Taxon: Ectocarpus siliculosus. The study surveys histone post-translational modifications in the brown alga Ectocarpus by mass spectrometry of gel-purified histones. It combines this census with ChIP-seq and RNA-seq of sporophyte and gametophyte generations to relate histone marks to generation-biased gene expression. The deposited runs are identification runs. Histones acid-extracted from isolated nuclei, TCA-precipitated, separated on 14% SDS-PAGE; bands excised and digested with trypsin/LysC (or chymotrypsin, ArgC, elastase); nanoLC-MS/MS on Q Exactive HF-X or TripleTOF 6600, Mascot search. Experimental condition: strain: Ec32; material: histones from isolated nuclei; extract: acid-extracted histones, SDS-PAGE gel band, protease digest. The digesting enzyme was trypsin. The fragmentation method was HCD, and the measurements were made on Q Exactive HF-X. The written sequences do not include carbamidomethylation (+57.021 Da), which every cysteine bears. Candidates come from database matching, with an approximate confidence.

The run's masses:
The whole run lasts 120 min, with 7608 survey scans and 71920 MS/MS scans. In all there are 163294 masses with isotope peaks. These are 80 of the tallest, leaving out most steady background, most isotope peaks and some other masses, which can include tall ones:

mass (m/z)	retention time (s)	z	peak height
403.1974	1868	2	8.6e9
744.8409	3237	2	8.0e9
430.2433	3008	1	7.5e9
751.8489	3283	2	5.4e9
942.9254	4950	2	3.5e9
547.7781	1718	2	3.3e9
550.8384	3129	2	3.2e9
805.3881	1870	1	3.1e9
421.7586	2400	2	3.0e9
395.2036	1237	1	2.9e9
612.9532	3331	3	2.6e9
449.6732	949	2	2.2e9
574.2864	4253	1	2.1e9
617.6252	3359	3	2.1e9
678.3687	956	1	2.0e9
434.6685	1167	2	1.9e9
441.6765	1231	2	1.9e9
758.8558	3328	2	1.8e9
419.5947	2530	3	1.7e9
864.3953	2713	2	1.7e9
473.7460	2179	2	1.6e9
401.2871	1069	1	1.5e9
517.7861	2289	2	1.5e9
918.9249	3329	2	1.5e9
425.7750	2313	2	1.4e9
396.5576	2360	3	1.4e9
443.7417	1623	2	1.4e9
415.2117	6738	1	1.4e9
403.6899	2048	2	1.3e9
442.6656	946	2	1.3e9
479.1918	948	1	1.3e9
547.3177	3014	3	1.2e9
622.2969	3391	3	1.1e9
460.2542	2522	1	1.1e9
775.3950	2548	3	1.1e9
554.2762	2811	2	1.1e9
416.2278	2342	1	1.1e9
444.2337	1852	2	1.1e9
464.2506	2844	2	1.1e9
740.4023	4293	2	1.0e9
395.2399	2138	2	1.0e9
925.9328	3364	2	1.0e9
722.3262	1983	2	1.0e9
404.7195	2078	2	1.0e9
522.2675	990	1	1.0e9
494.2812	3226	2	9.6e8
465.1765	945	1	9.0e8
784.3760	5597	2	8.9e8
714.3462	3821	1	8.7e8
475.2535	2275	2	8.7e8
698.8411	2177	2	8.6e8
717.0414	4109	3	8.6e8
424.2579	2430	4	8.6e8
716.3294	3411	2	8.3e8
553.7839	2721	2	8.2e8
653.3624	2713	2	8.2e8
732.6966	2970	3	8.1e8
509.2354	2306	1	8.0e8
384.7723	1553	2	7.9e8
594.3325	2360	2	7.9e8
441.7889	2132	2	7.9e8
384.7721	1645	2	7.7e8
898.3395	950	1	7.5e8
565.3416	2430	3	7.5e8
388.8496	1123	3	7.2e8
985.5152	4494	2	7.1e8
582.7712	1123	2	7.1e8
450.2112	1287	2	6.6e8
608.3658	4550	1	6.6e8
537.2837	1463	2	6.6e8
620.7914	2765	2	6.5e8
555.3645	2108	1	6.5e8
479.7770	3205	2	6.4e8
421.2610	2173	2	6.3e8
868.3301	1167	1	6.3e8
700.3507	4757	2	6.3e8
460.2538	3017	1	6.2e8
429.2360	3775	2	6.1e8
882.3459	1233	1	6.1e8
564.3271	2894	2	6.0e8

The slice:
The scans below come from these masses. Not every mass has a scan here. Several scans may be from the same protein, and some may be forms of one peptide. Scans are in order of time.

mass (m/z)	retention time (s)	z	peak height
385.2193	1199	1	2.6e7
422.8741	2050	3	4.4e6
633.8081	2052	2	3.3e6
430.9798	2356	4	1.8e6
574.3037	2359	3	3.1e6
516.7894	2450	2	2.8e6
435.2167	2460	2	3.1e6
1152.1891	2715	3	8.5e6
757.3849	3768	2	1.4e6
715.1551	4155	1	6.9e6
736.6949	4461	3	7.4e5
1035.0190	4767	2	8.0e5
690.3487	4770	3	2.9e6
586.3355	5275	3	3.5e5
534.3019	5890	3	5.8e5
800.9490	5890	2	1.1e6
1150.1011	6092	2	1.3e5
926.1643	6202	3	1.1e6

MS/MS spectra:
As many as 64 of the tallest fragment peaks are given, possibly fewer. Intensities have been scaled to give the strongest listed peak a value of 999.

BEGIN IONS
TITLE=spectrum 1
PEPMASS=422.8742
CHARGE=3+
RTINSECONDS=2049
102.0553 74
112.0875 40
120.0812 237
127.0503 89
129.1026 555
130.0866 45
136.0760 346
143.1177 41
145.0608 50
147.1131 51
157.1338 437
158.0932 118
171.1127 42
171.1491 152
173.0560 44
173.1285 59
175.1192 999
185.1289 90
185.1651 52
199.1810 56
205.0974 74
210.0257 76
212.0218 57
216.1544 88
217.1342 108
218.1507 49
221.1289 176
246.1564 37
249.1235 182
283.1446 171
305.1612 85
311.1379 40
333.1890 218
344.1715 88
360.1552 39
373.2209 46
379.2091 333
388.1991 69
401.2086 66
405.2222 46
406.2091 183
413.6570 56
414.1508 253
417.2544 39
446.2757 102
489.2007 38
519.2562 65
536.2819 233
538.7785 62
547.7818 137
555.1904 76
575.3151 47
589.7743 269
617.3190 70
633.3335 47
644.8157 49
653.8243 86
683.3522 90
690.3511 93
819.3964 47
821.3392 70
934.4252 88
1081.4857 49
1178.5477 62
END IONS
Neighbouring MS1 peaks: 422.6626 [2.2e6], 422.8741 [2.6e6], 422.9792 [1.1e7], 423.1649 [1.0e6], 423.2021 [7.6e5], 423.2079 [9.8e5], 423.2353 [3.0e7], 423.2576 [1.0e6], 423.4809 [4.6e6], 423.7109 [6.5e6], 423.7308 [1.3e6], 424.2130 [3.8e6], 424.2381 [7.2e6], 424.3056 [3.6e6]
Peak assignments:
175.1192: y1 +R
246.1564: y2 +A
333.1890: y3 +S
446.2757: y4 +L
575.3151: y5 +E
547.7818: y9^2
173.0560: b2 +GD
821.3392: b7
934.4252: b8 +L
158.0932: y1-NH3
344.1715: y6-NH3^2
538.7785: y9-H2O^2
145.0608: a2
102.0553: Imm-E
112.0875: Imm-R-NH3
120.0812: Imm-F
First choice: GDSRFEELSAR 99%

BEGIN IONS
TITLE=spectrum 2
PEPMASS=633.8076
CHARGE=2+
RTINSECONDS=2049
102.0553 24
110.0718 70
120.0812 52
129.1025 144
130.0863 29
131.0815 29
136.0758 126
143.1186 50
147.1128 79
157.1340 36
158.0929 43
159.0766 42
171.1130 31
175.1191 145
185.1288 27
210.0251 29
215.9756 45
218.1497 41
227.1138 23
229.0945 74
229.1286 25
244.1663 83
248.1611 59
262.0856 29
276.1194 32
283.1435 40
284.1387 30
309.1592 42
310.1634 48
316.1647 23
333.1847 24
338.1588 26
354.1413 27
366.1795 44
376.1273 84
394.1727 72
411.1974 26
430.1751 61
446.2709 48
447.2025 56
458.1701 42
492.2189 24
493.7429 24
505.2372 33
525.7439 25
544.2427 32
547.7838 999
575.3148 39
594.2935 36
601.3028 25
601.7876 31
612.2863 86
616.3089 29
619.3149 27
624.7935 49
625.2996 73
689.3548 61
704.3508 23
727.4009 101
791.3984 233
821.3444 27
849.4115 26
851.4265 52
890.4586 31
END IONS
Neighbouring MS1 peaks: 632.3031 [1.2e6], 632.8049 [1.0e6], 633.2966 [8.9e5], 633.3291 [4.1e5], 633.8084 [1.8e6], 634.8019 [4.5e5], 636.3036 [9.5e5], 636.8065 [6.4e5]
Same neutral mass as scan 1, at another charge and at about the same time. Shared peaks include that scan's b7, y1, y3, y4, y5 and y9^2.
Peak assignments:
175.1191: y1 +R
333.1847: y3 +SA
446.2709: y4 +L
575.3148: y5 +E
704.3508: y6 +E
851.4265: y7 +F
547.7838: y9^2 +SR
821.3444: b7
158.0929: y1-NH3
229.1286: y2-NH3
316.1647: y3-NH3
625.2996: prec-NH3^2
102.0553: Imm-E
120.0812: Imm-F
First choice: GDSRFEELSAR 99%

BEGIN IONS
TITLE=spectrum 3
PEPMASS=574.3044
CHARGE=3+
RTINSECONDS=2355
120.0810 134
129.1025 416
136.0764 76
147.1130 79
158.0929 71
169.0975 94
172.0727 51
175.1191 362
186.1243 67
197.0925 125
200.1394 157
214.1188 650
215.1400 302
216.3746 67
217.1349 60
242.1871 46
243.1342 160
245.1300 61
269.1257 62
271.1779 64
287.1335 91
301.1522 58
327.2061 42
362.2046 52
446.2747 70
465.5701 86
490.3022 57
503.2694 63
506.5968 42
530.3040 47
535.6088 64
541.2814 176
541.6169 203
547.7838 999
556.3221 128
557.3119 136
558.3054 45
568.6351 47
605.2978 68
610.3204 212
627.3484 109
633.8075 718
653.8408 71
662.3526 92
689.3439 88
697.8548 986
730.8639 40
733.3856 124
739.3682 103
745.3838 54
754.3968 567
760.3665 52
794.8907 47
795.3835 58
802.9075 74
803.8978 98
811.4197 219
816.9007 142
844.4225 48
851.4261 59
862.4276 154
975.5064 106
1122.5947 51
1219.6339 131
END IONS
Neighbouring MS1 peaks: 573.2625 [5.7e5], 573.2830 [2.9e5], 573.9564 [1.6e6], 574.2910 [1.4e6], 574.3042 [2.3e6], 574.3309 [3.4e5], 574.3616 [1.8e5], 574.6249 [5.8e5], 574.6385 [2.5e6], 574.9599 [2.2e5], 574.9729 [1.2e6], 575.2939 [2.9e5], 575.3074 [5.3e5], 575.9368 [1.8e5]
Against scan 1, this peptide measures about 454.29 Da heavier. The peaks in common include that scan's y1, y4 and y9^2. Moved by the same mass: scan 1's b2 to 627.3484 (b6 here).
Peak assignments:
175.1191: y1 +R
446.2747: y4 +LSA
851.4261: y7 +FEE
547.7838: y9^2 +SR
605.2978: y10^2 +D
633.8075: y11^2 +G
697.8548: y12^2 +K
465.5701: y12^3
754.3968: y13^2 +I
503.2694: y13^3
811.4197: y14^2 +N
541.2814: y14^3
214.1188: b2 +VN
327.2061: b3 +I
627.3484: b6 +KGD
158.0929: y1-NH3
689.3439: y12-NH3^2
802.9075: y14-NH3^2
197.0925: b2-NH3
610.3204: b6-NH3
186.1243: a2
568.6351: prec-NH3^3
242.1871: IK internal
301.1522: KGD internal
120.0810: Imm-F
541.6169: y14^3 isotope
First choice: VNIKGDSRFEELSAR 99%
Probable second peptide in the scan: IEGNSPFLEAGDKGSAK, charge 3, m/z 573.96; its peaks: y1 147.1130, b2 243.1342, y4 362.2046, y5 490.3022, y8 733.3856, y9 862.4276, y10 975.5064, y12 1219.6339

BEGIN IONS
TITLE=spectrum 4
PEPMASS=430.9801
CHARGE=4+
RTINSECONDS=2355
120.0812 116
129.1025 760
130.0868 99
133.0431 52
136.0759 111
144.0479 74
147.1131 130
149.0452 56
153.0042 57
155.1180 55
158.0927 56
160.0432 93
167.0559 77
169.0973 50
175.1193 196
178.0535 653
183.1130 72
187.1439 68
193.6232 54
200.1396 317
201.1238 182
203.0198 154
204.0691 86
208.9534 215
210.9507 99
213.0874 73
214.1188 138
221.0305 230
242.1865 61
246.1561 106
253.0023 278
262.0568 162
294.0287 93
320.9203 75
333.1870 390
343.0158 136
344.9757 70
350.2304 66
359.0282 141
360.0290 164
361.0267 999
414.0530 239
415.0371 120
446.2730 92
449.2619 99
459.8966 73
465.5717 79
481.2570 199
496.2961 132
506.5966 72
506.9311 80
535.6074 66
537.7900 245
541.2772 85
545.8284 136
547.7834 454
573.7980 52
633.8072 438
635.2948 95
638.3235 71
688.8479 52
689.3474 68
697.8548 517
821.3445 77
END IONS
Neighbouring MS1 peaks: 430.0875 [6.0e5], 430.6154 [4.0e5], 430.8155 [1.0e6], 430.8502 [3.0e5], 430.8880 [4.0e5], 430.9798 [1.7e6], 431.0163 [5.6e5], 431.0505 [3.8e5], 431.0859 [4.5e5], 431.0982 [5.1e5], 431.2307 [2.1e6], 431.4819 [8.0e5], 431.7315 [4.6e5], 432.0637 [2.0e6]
The same neutral mass as scan 3, in a different charge state and at about the same time. Recurring here: scan 3's b2, y1, y4, y9^2, y11^2, y12^2, y12^3 and y14^3.
Peak assignments:
175.1193: y1 +R
246.1561: y2 +A
333.1870: y3 +S
446.2730: y4 +L
547.7834: y9^2
633.8072: y11^2 +GD
697.8548: y12^2 +K
465.5717: y12^3
541.2772: y14^3 +NI
214.1188: b2 +VN
573.7980: b10^2
638.3235: b11^2 +E
158.0927: y1-NH3
688.8479: y12-H2O^2
689.3474: y12-NH3^2
120.0812: Imm-F
First choice: VNIKGDSRFEELSAR 99%

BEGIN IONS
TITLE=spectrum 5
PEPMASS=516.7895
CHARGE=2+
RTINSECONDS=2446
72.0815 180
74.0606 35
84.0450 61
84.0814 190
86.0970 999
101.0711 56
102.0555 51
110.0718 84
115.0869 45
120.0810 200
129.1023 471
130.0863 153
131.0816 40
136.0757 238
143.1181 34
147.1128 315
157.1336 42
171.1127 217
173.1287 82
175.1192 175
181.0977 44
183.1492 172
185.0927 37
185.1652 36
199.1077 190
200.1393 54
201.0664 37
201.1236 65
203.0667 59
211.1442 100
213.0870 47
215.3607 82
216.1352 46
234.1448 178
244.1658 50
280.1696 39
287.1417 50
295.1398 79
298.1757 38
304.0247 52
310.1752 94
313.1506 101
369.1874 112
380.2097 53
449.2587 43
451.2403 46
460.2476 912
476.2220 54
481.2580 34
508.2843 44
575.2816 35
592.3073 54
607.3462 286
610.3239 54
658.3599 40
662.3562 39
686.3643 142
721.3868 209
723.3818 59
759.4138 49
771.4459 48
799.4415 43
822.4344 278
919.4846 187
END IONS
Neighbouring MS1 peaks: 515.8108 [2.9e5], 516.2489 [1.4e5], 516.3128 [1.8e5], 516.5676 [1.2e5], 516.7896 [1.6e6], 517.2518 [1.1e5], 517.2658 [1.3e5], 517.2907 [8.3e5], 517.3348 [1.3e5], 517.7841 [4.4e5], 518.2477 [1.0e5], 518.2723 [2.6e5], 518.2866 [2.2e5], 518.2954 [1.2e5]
Peak assignments: nothing assigned
First choice: unidentified

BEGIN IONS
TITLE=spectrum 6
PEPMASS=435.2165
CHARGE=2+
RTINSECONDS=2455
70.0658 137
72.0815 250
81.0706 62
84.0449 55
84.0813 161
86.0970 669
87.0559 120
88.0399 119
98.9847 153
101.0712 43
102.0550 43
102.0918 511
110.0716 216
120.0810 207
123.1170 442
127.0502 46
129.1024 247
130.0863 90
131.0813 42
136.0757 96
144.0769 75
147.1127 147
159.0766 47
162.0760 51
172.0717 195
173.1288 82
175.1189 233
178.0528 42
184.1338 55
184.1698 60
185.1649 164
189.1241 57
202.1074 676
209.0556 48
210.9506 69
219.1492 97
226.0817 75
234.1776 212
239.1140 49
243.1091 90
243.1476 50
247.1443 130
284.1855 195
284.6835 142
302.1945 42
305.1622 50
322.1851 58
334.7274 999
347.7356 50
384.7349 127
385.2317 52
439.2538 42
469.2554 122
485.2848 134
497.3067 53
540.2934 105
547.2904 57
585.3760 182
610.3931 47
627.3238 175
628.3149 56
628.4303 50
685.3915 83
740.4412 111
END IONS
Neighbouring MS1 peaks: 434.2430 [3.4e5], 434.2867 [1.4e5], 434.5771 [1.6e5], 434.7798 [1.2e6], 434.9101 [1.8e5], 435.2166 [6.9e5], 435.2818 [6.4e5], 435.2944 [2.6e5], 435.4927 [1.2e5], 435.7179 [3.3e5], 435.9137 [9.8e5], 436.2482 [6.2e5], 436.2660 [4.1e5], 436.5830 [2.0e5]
Peak assignments:
175.1189: y1 +R
322.1851: y2 +F
469.2554: y3 +F
540.2934: y4 +A
627.3238: y5 +S
172.0717: b2 +NG
243.1091: b3 +A
305.1622: y2-NH3
226.0817: b3-NH3
87.0559: a1
144.0769: a2
120.0810: Imm-F
First choice: NGASAFFR 99%

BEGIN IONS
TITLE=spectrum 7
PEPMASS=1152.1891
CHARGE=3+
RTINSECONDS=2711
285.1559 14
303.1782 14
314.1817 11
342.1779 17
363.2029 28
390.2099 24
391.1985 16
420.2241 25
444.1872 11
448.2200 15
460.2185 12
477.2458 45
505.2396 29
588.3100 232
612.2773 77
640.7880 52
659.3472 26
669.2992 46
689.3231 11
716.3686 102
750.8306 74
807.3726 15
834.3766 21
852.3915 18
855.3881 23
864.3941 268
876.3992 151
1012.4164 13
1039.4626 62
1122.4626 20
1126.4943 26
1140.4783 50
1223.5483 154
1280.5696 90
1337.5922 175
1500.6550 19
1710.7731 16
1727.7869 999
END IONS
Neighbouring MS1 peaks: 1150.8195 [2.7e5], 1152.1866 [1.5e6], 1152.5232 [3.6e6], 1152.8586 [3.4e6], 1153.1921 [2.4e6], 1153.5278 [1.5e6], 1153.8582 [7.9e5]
Peak assignments: nothing assigned
First choice: unidentified

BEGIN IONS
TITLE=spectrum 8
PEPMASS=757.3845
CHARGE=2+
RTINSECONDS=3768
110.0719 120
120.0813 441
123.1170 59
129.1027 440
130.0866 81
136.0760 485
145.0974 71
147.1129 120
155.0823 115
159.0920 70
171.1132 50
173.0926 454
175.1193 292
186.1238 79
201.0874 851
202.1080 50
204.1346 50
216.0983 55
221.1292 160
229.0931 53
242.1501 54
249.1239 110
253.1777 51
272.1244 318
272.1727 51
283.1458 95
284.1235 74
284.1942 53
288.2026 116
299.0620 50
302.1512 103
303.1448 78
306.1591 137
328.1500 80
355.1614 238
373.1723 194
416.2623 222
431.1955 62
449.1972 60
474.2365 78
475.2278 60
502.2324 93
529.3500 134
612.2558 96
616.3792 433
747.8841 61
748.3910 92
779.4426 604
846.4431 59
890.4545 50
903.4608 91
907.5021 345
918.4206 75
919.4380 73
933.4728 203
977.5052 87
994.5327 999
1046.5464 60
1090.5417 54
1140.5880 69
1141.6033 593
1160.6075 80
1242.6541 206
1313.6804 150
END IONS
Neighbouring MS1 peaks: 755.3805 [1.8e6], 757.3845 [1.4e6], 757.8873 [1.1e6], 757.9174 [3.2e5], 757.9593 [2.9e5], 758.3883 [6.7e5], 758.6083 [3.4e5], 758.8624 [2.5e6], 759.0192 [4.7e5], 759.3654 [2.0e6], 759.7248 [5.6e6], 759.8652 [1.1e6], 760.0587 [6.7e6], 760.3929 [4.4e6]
Peak assignments:
175.1193: y1 +R
288.2026: y2 +L
416.2623: y3 +Q
529.3500: y4 +I
616.3792: y5 +S
779.4426: y6 +Y
907.5021: y7 +Q
994.5327: y8 +S
1141.6033: y9 +F
1242.6541: y10 +T
1313.6804: y11 +A
201.0874: b2 +AE
272.1244: b3 +A
373.1723: b4 +T
977.5052: y8-NH3
355.1614: b4-H2O
502.2324: b5-H2O
173.0926: a2
216.0983: SQ internal
221.1292: TF-CO internal
242.1501: IQ internal
249.1239: TF internal
120.0813: Imm-F
136.0760: Imm-Y
First choice: AEATFSQYSIQLR 99%

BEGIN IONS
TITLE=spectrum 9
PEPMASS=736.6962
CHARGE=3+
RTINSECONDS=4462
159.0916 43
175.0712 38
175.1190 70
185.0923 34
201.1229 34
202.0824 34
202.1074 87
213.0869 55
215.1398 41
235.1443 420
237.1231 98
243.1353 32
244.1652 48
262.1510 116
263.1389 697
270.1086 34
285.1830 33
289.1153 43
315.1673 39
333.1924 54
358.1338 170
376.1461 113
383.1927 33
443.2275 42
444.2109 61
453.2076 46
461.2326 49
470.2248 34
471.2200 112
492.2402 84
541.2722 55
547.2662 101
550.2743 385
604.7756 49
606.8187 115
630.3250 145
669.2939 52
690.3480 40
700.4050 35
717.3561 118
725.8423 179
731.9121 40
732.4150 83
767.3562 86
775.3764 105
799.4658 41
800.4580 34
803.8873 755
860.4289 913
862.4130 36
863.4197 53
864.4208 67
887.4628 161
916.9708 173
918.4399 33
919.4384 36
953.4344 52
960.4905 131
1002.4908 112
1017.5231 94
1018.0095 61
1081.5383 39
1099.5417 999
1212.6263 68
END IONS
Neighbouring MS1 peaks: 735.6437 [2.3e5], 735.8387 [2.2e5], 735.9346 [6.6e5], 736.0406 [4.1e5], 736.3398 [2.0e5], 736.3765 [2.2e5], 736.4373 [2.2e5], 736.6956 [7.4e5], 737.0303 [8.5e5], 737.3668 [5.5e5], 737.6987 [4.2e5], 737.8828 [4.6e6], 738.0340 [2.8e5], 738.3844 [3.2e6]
Peak assignments:
175.1190: y1 +R
262.1510: y2 +S
492.2402: y4 +TE
547.2662: y10^2
604.7756: y11^2 +D
669.2939: y12^2 +E
725.8423: y13^2 +L
775.3764: y14^2 +V
803.8873: y15^2 +G
860.4289: y16^2 +L
916.9708: y17^2 +I
960.4905: y18^2 +S
175.0712: b2 +SS
289.1153: b3 +N
376.1461: b4 +S
358.1338: b4-H2O
471.2200: b5-H2O
201.1229: SI internal
202.0824: SN internal
215.1398: LE-CO internal
243.1353: LE internal
315.1673: NSI internal
First choice: SSNSILGVLEDVSSRGDTESR 99%

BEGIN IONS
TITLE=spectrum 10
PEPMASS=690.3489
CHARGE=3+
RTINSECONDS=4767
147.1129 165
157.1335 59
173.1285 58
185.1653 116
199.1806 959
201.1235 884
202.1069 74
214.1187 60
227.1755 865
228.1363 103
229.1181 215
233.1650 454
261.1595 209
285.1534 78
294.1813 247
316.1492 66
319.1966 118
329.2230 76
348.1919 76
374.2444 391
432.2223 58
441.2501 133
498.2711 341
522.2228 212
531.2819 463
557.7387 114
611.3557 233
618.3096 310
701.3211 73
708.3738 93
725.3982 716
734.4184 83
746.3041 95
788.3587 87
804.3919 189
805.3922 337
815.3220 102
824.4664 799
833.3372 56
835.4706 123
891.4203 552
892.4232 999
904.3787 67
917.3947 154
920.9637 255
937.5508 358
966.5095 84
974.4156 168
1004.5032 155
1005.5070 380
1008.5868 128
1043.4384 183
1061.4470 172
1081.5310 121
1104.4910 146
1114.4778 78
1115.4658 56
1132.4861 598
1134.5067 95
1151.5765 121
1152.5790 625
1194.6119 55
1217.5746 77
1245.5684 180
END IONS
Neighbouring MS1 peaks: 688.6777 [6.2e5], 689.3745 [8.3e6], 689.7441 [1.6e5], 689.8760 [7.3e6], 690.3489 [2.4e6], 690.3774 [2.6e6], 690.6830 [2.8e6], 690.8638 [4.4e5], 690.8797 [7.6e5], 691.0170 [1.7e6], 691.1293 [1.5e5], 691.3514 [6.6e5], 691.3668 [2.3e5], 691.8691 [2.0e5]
Peak assignments:
147.1129: y1 +K
294.1813: y2 +F
441.2501: y3 +F
498.2711: y4 +G
611.3557: y5 +L
725.3982: y6 +N
824.4664: y7 +V
937.5508: y8 +L
1008.5868: y9 +A
920.9637: y17^2
229.1181: b2 +DL
316.1492: b3 +S
701.3211: b6 +NRD
788.3587: b7 +S
917.3947: b8 +E
974.4156: b9 +G
1061.4470: b10 +S
1132.4861: b11 +A
1245.5684: b12 +L
708.3738: y6-NH3
1043.4384: b10-H2O
522.2228: b10-H2O^2
1114.4778: b11-H2O
1115.4658: b11-NH3
557.7387: b11-H2O^2
201.1235: a2
1104.4910: a11
1217.5746: a12
214.1187: VN internal
228.1363: NL internal
285.1534: NLG internal
432.2223: NLGF internal
First choice: DLSNRDSEGSALVNLGFFK 99%
Probable second peptide in the scan: LIFISWSPDTAK, charge 2, m/z 689.37; its peaks: b2 227.1755, y3 319.1966, b3 374.2444, y6 618.3096, y7 804.3919, y8 891.4203, y9 1004.5032, y10 1151.5765

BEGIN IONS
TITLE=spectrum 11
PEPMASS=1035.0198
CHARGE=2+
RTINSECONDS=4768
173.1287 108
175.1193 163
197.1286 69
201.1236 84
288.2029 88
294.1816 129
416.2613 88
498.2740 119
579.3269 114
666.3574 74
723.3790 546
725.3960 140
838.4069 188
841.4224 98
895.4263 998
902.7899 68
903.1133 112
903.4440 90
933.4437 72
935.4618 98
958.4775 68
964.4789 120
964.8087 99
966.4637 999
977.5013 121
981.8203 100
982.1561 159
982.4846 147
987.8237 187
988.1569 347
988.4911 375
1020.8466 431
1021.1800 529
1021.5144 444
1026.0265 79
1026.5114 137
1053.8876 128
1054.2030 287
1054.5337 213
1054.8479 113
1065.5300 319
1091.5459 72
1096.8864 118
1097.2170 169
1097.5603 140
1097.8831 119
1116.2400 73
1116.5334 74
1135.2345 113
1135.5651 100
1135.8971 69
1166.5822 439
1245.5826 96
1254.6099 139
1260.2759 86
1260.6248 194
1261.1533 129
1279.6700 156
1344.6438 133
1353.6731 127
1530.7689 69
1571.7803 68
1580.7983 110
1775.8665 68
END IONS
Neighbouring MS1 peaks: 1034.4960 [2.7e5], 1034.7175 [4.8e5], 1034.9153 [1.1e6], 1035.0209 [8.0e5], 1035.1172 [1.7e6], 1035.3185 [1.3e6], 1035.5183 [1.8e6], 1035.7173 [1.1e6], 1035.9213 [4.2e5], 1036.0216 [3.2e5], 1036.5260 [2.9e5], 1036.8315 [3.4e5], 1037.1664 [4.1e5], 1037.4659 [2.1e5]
Same neutral mass as scan 10, at another charge and at about the same time. Shared peaks include scan 10's b12, y2, y4 and y6.
Peak assignments:
294.1816: y2 +FK
498.2740: y4 +GF
725.3960: y6 +NL
977.5013: y18^2
1245.5826: b12
1344.6438: b13 +V
1571.7803: b15 +NL
1775.8665: b17 +GF
201.1236: a2
1026.0265: prec-H2O^2
1026.5114: prec-NH3^2
First choice: DLSNRDSEGSALVNLGFFK 90%

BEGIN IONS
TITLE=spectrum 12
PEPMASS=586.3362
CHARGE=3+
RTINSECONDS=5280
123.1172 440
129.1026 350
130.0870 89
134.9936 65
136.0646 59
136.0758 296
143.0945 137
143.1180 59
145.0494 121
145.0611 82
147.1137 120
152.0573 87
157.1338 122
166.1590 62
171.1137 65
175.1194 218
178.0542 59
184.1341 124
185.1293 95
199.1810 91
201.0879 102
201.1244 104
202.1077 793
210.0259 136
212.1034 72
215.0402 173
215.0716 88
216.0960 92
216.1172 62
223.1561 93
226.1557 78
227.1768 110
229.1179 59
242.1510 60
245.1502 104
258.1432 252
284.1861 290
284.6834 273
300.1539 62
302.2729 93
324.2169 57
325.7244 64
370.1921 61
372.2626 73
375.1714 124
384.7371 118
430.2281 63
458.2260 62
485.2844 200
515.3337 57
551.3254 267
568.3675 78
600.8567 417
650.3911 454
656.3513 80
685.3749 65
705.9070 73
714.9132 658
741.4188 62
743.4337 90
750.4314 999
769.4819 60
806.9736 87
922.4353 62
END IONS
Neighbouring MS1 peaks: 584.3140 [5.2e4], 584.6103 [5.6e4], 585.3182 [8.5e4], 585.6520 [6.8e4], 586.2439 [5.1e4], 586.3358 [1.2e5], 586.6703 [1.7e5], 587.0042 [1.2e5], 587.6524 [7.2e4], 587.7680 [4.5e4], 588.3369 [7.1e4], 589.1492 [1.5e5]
Peak assignments:
175.1194: y1 +R
551.3254: y10^2
600.8567: y11^2 +V
650.3911: y12^2 +V
714.9132: y13^2 +E
750.4314: y14^2 +A
806.9736: y15^2 +L
145.0611: b2 +SG
258.1432: b3 +L
458.2260: b5 +AE
705.9070: y13-H2O^2
741.4188: y14-H2O^2
430.2281: a5
242.1510: GLA internal
300.1539: AEV internal
First choice: SGLAEVVSEVSLALARR 99%

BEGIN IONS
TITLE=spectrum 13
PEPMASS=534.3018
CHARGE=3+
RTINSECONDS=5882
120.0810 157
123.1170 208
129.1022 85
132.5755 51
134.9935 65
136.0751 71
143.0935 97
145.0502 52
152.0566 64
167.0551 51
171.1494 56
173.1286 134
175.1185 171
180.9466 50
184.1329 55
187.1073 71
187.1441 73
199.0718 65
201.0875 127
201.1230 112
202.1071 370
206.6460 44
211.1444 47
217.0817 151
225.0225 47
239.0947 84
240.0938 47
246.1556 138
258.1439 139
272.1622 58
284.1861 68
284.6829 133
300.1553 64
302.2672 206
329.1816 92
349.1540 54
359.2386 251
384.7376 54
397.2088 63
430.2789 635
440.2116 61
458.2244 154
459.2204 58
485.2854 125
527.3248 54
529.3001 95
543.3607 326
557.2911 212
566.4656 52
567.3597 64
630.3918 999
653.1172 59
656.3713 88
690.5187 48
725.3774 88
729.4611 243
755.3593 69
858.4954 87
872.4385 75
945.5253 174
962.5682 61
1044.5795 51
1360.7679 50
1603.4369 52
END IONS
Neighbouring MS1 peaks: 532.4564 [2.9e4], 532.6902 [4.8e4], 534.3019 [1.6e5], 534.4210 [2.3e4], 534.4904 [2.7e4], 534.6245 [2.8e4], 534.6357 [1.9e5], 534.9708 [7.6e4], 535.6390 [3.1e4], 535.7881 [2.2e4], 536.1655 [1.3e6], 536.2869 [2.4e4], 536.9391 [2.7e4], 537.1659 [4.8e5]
Compared with scan 12, the neutral mass is about 156.10 Da lighter. Recurring here: that scan's b3, b5 and y1.
Peak assignments:
175.1185: y1 +R
246.1556: y2 +A
359.2386: y3 +L
430.2789: y4 +A
543.3607: y5 +L
630.3918: y6 +S
729.4611: y7 +V
858.4954: y8 +E
945.5253: y9 +S
258.1439: b3 +SGL
329.1816: b4 +A
458.2244: b5 +E
557.2911: b6 +V
872.4385: b9 +VSE
440.2116: b5-H2O
725.3774: b8-H2O
529.3001: a6
173.1286: SL-CO internal
187.1073: VS internal
199.0718: SE-H2O internal
201.0875: AE internal
201.1230: SL internal
217.0817: SE internal
272.1622: SLA internal
300.1553: AEV internal
First choice: SGLAEVVSEVSLALAR 99%

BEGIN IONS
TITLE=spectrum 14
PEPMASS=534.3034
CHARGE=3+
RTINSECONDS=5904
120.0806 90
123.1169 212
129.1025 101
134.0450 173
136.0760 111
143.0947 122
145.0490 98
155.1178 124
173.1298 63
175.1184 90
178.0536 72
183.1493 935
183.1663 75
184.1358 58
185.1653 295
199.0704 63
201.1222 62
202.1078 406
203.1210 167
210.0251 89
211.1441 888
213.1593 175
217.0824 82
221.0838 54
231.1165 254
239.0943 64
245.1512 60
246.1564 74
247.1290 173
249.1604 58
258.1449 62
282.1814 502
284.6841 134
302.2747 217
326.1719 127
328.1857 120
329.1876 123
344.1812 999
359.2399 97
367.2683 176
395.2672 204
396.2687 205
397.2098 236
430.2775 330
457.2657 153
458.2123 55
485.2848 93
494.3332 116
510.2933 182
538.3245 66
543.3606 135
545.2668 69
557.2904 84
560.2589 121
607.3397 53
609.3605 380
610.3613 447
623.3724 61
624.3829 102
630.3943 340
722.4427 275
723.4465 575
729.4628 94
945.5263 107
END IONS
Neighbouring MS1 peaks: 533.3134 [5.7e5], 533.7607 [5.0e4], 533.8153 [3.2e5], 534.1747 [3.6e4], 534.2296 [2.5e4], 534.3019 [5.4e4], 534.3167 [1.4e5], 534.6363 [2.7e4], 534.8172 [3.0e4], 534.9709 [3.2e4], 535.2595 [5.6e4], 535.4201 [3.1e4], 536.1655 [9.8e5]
Same precursor as scan 13 and at about the same time. Shared peaks include that scan's b6, y1, y2, y3, y4, y5, y6 and y7.
Peak assignments:
175.1184: y1 +R
246.1564: y2 +A
359.2399: y3 +L
430.2775: y4 +A
543.3606: y5 +L
630.3943: y6 +S
729.4628: y7 +V
258.1449: b3 +SGL
557.2904: b6 +AEV
First choice: SGLAEVVSEVSLALAR 90%

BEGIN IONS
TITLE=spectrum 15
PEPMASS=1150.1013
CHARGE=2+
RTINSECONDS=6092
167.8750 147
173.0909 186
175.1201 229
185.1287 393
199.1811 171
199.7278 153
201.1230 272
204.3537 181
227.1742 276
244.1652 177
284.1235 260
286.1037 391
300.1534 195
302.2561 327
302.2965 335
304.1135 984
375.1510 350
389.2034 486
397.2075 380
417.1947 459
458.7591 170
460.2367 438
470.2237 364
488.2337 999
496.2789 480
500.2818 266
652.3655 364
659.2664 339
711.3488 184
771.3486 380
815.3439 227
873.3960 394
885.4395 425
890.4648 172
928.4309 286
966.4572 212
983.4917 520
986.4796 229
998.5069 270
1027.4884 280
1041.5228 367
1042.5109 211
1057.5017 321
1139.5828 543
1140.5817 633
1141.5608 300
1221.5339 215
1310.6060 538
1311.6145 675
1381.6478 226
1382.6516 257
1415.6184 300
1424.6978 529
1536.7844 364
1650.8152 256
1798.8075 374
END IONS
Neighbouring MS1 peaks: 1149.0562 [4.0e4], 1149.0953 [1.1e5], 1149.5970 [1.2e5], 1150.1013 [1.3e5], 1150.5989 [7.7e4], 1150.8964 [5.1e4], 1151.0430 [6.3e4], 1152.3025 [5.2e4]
Peak assignments: nothing assigned
First choice: unknown

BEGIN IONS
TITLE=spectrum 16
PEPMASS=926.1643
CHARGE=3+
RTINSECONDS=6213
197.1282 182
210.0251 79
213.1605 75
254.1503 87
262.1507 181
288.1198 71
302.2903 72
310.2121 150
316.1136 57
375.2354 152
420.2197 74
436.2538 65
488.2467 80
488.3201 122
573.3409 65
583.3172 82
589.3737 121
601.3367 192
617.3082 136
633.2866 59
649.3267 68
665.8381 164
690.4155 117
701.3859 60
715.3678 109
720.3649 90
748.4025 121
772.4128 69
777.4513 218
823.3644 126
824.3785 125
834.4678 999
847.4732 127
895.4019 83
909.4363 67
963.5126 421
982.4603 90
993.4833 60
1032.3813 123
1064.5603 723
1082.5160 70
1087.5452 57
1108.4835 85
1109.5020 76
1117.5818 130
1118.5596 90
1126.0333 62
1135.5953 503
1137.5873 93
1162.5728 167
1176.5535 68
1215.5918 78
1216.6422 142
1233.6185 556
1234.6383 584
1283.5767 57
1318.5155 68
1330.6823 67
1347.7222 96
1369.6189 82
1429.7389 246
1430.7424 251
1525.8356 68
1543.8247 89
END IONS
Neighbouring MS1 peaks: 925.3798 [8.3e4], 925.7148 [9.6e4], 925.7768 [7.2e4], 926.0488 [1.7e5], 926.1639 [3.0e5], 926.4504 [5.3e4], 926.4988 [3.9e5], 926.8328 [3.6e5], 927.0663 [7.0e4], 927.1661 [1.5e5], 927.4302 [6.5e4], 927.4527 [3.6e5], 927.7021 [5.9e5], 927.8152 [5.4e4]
Peak assignments:
262.1507: y2 +SR
375.2354: y3 +I
488.3201: y4 +I
589.3737: y5 +T
690.4155: y6 +T
777.4513: y7 +S
834.4678: y8 +G
963.5126: y9 +E
1064.5603: y10 +T
1135.5953: y11 +A
488.2467: b5
601.3367: b6 +L
748.4025: b7 +F
847.4732: b8 +V
1162.5728: b11 +DAE
1233.6185: b12 +A
1330.6823: b13 +P
1429.7389: b14 +V
1117.5818: y11-H2O
1118.5596: y11-NH3
1216.6422: y12-H2O
583.3172: b6-H2O
1215.5918: b12-H2O
573.3409: a6
197.1282: PV internal
213.1605: VL internal
254.1503: GPV internal
288.1198: TEG internal
310.2121: PVL internal
316.1136: DAE internal
1430.7424: b14 isotope
First choice: FSGPVLFVDAEAPVIVATEGSTTIISR 99%

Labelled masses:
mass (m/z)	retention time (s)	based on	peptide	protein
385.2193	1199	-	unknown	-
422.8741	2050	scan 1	GDSRFEELSAR	Uncharacterized protein (D7G0Q4)
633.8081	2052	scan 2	GDSRFEELSAR	Uncharacterized protein (D7G0Q4)
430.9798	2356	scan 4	VNIKGDSRFEELSAR	Uncharacterized protein (D7G0Q4)
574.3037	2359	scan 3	VNIKGDSRFEELSAR	Uncharacterized protein (D7G0Q4)
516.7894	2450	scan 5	unknown	-
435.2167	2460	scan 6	NGASAFFR	Uncharacterized protein (D7G0Q4)
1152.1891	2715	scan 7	unknown	-
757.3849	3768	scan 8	AEATFSQYSIQLR	Uncharacterized protein (D8LDM2)
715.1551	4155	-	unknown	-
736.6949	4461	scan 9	SSNSILGVLEDVSSRGDTESR	Uncharacterized protein (D8LDM2)
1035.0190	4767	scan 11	DLSNRDSEGSALVNLGFFK	Uncharacterized protein (D7G0Q4)
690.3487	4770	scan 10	DLSNRDSEGSALVNLGFFK	Uncharacterized protein (D7G0Q4)
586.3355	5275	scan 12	SGLAEVVSEVSLALARR	Uncharacterized protein (D8LDM2)
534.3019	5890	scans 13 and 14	SGLAEVVSEVSLALAR	Uncharacterized protein (D8LDM2)
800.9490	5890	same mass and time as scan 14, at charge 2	SGLAEVVSEVSLALAR	Uncharacterized protein (D8LDM2)
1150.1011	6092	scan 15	unknown	-
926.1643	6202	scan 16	FSGPVLFVDAEAPVIVATEGSTTIISR	Uncharacterized protein (D7G0Q4)

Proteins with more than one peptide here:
- Scans 1, 2, 3, 4, 6, 10, 11 and 16: 5 peptides of Uncharacterized protein (Esi_0417_0002, D7G0Q4). These scans cover residues 230-244 and 261-314 of its 350 residues.
- Scans 8, 9, 12, 13 and 14: 4 peptides of Uncharacterized protein (Esi_0012_0182, D8LDM2). These scans cover residues 227-264 and 286-298 of its 410 residues.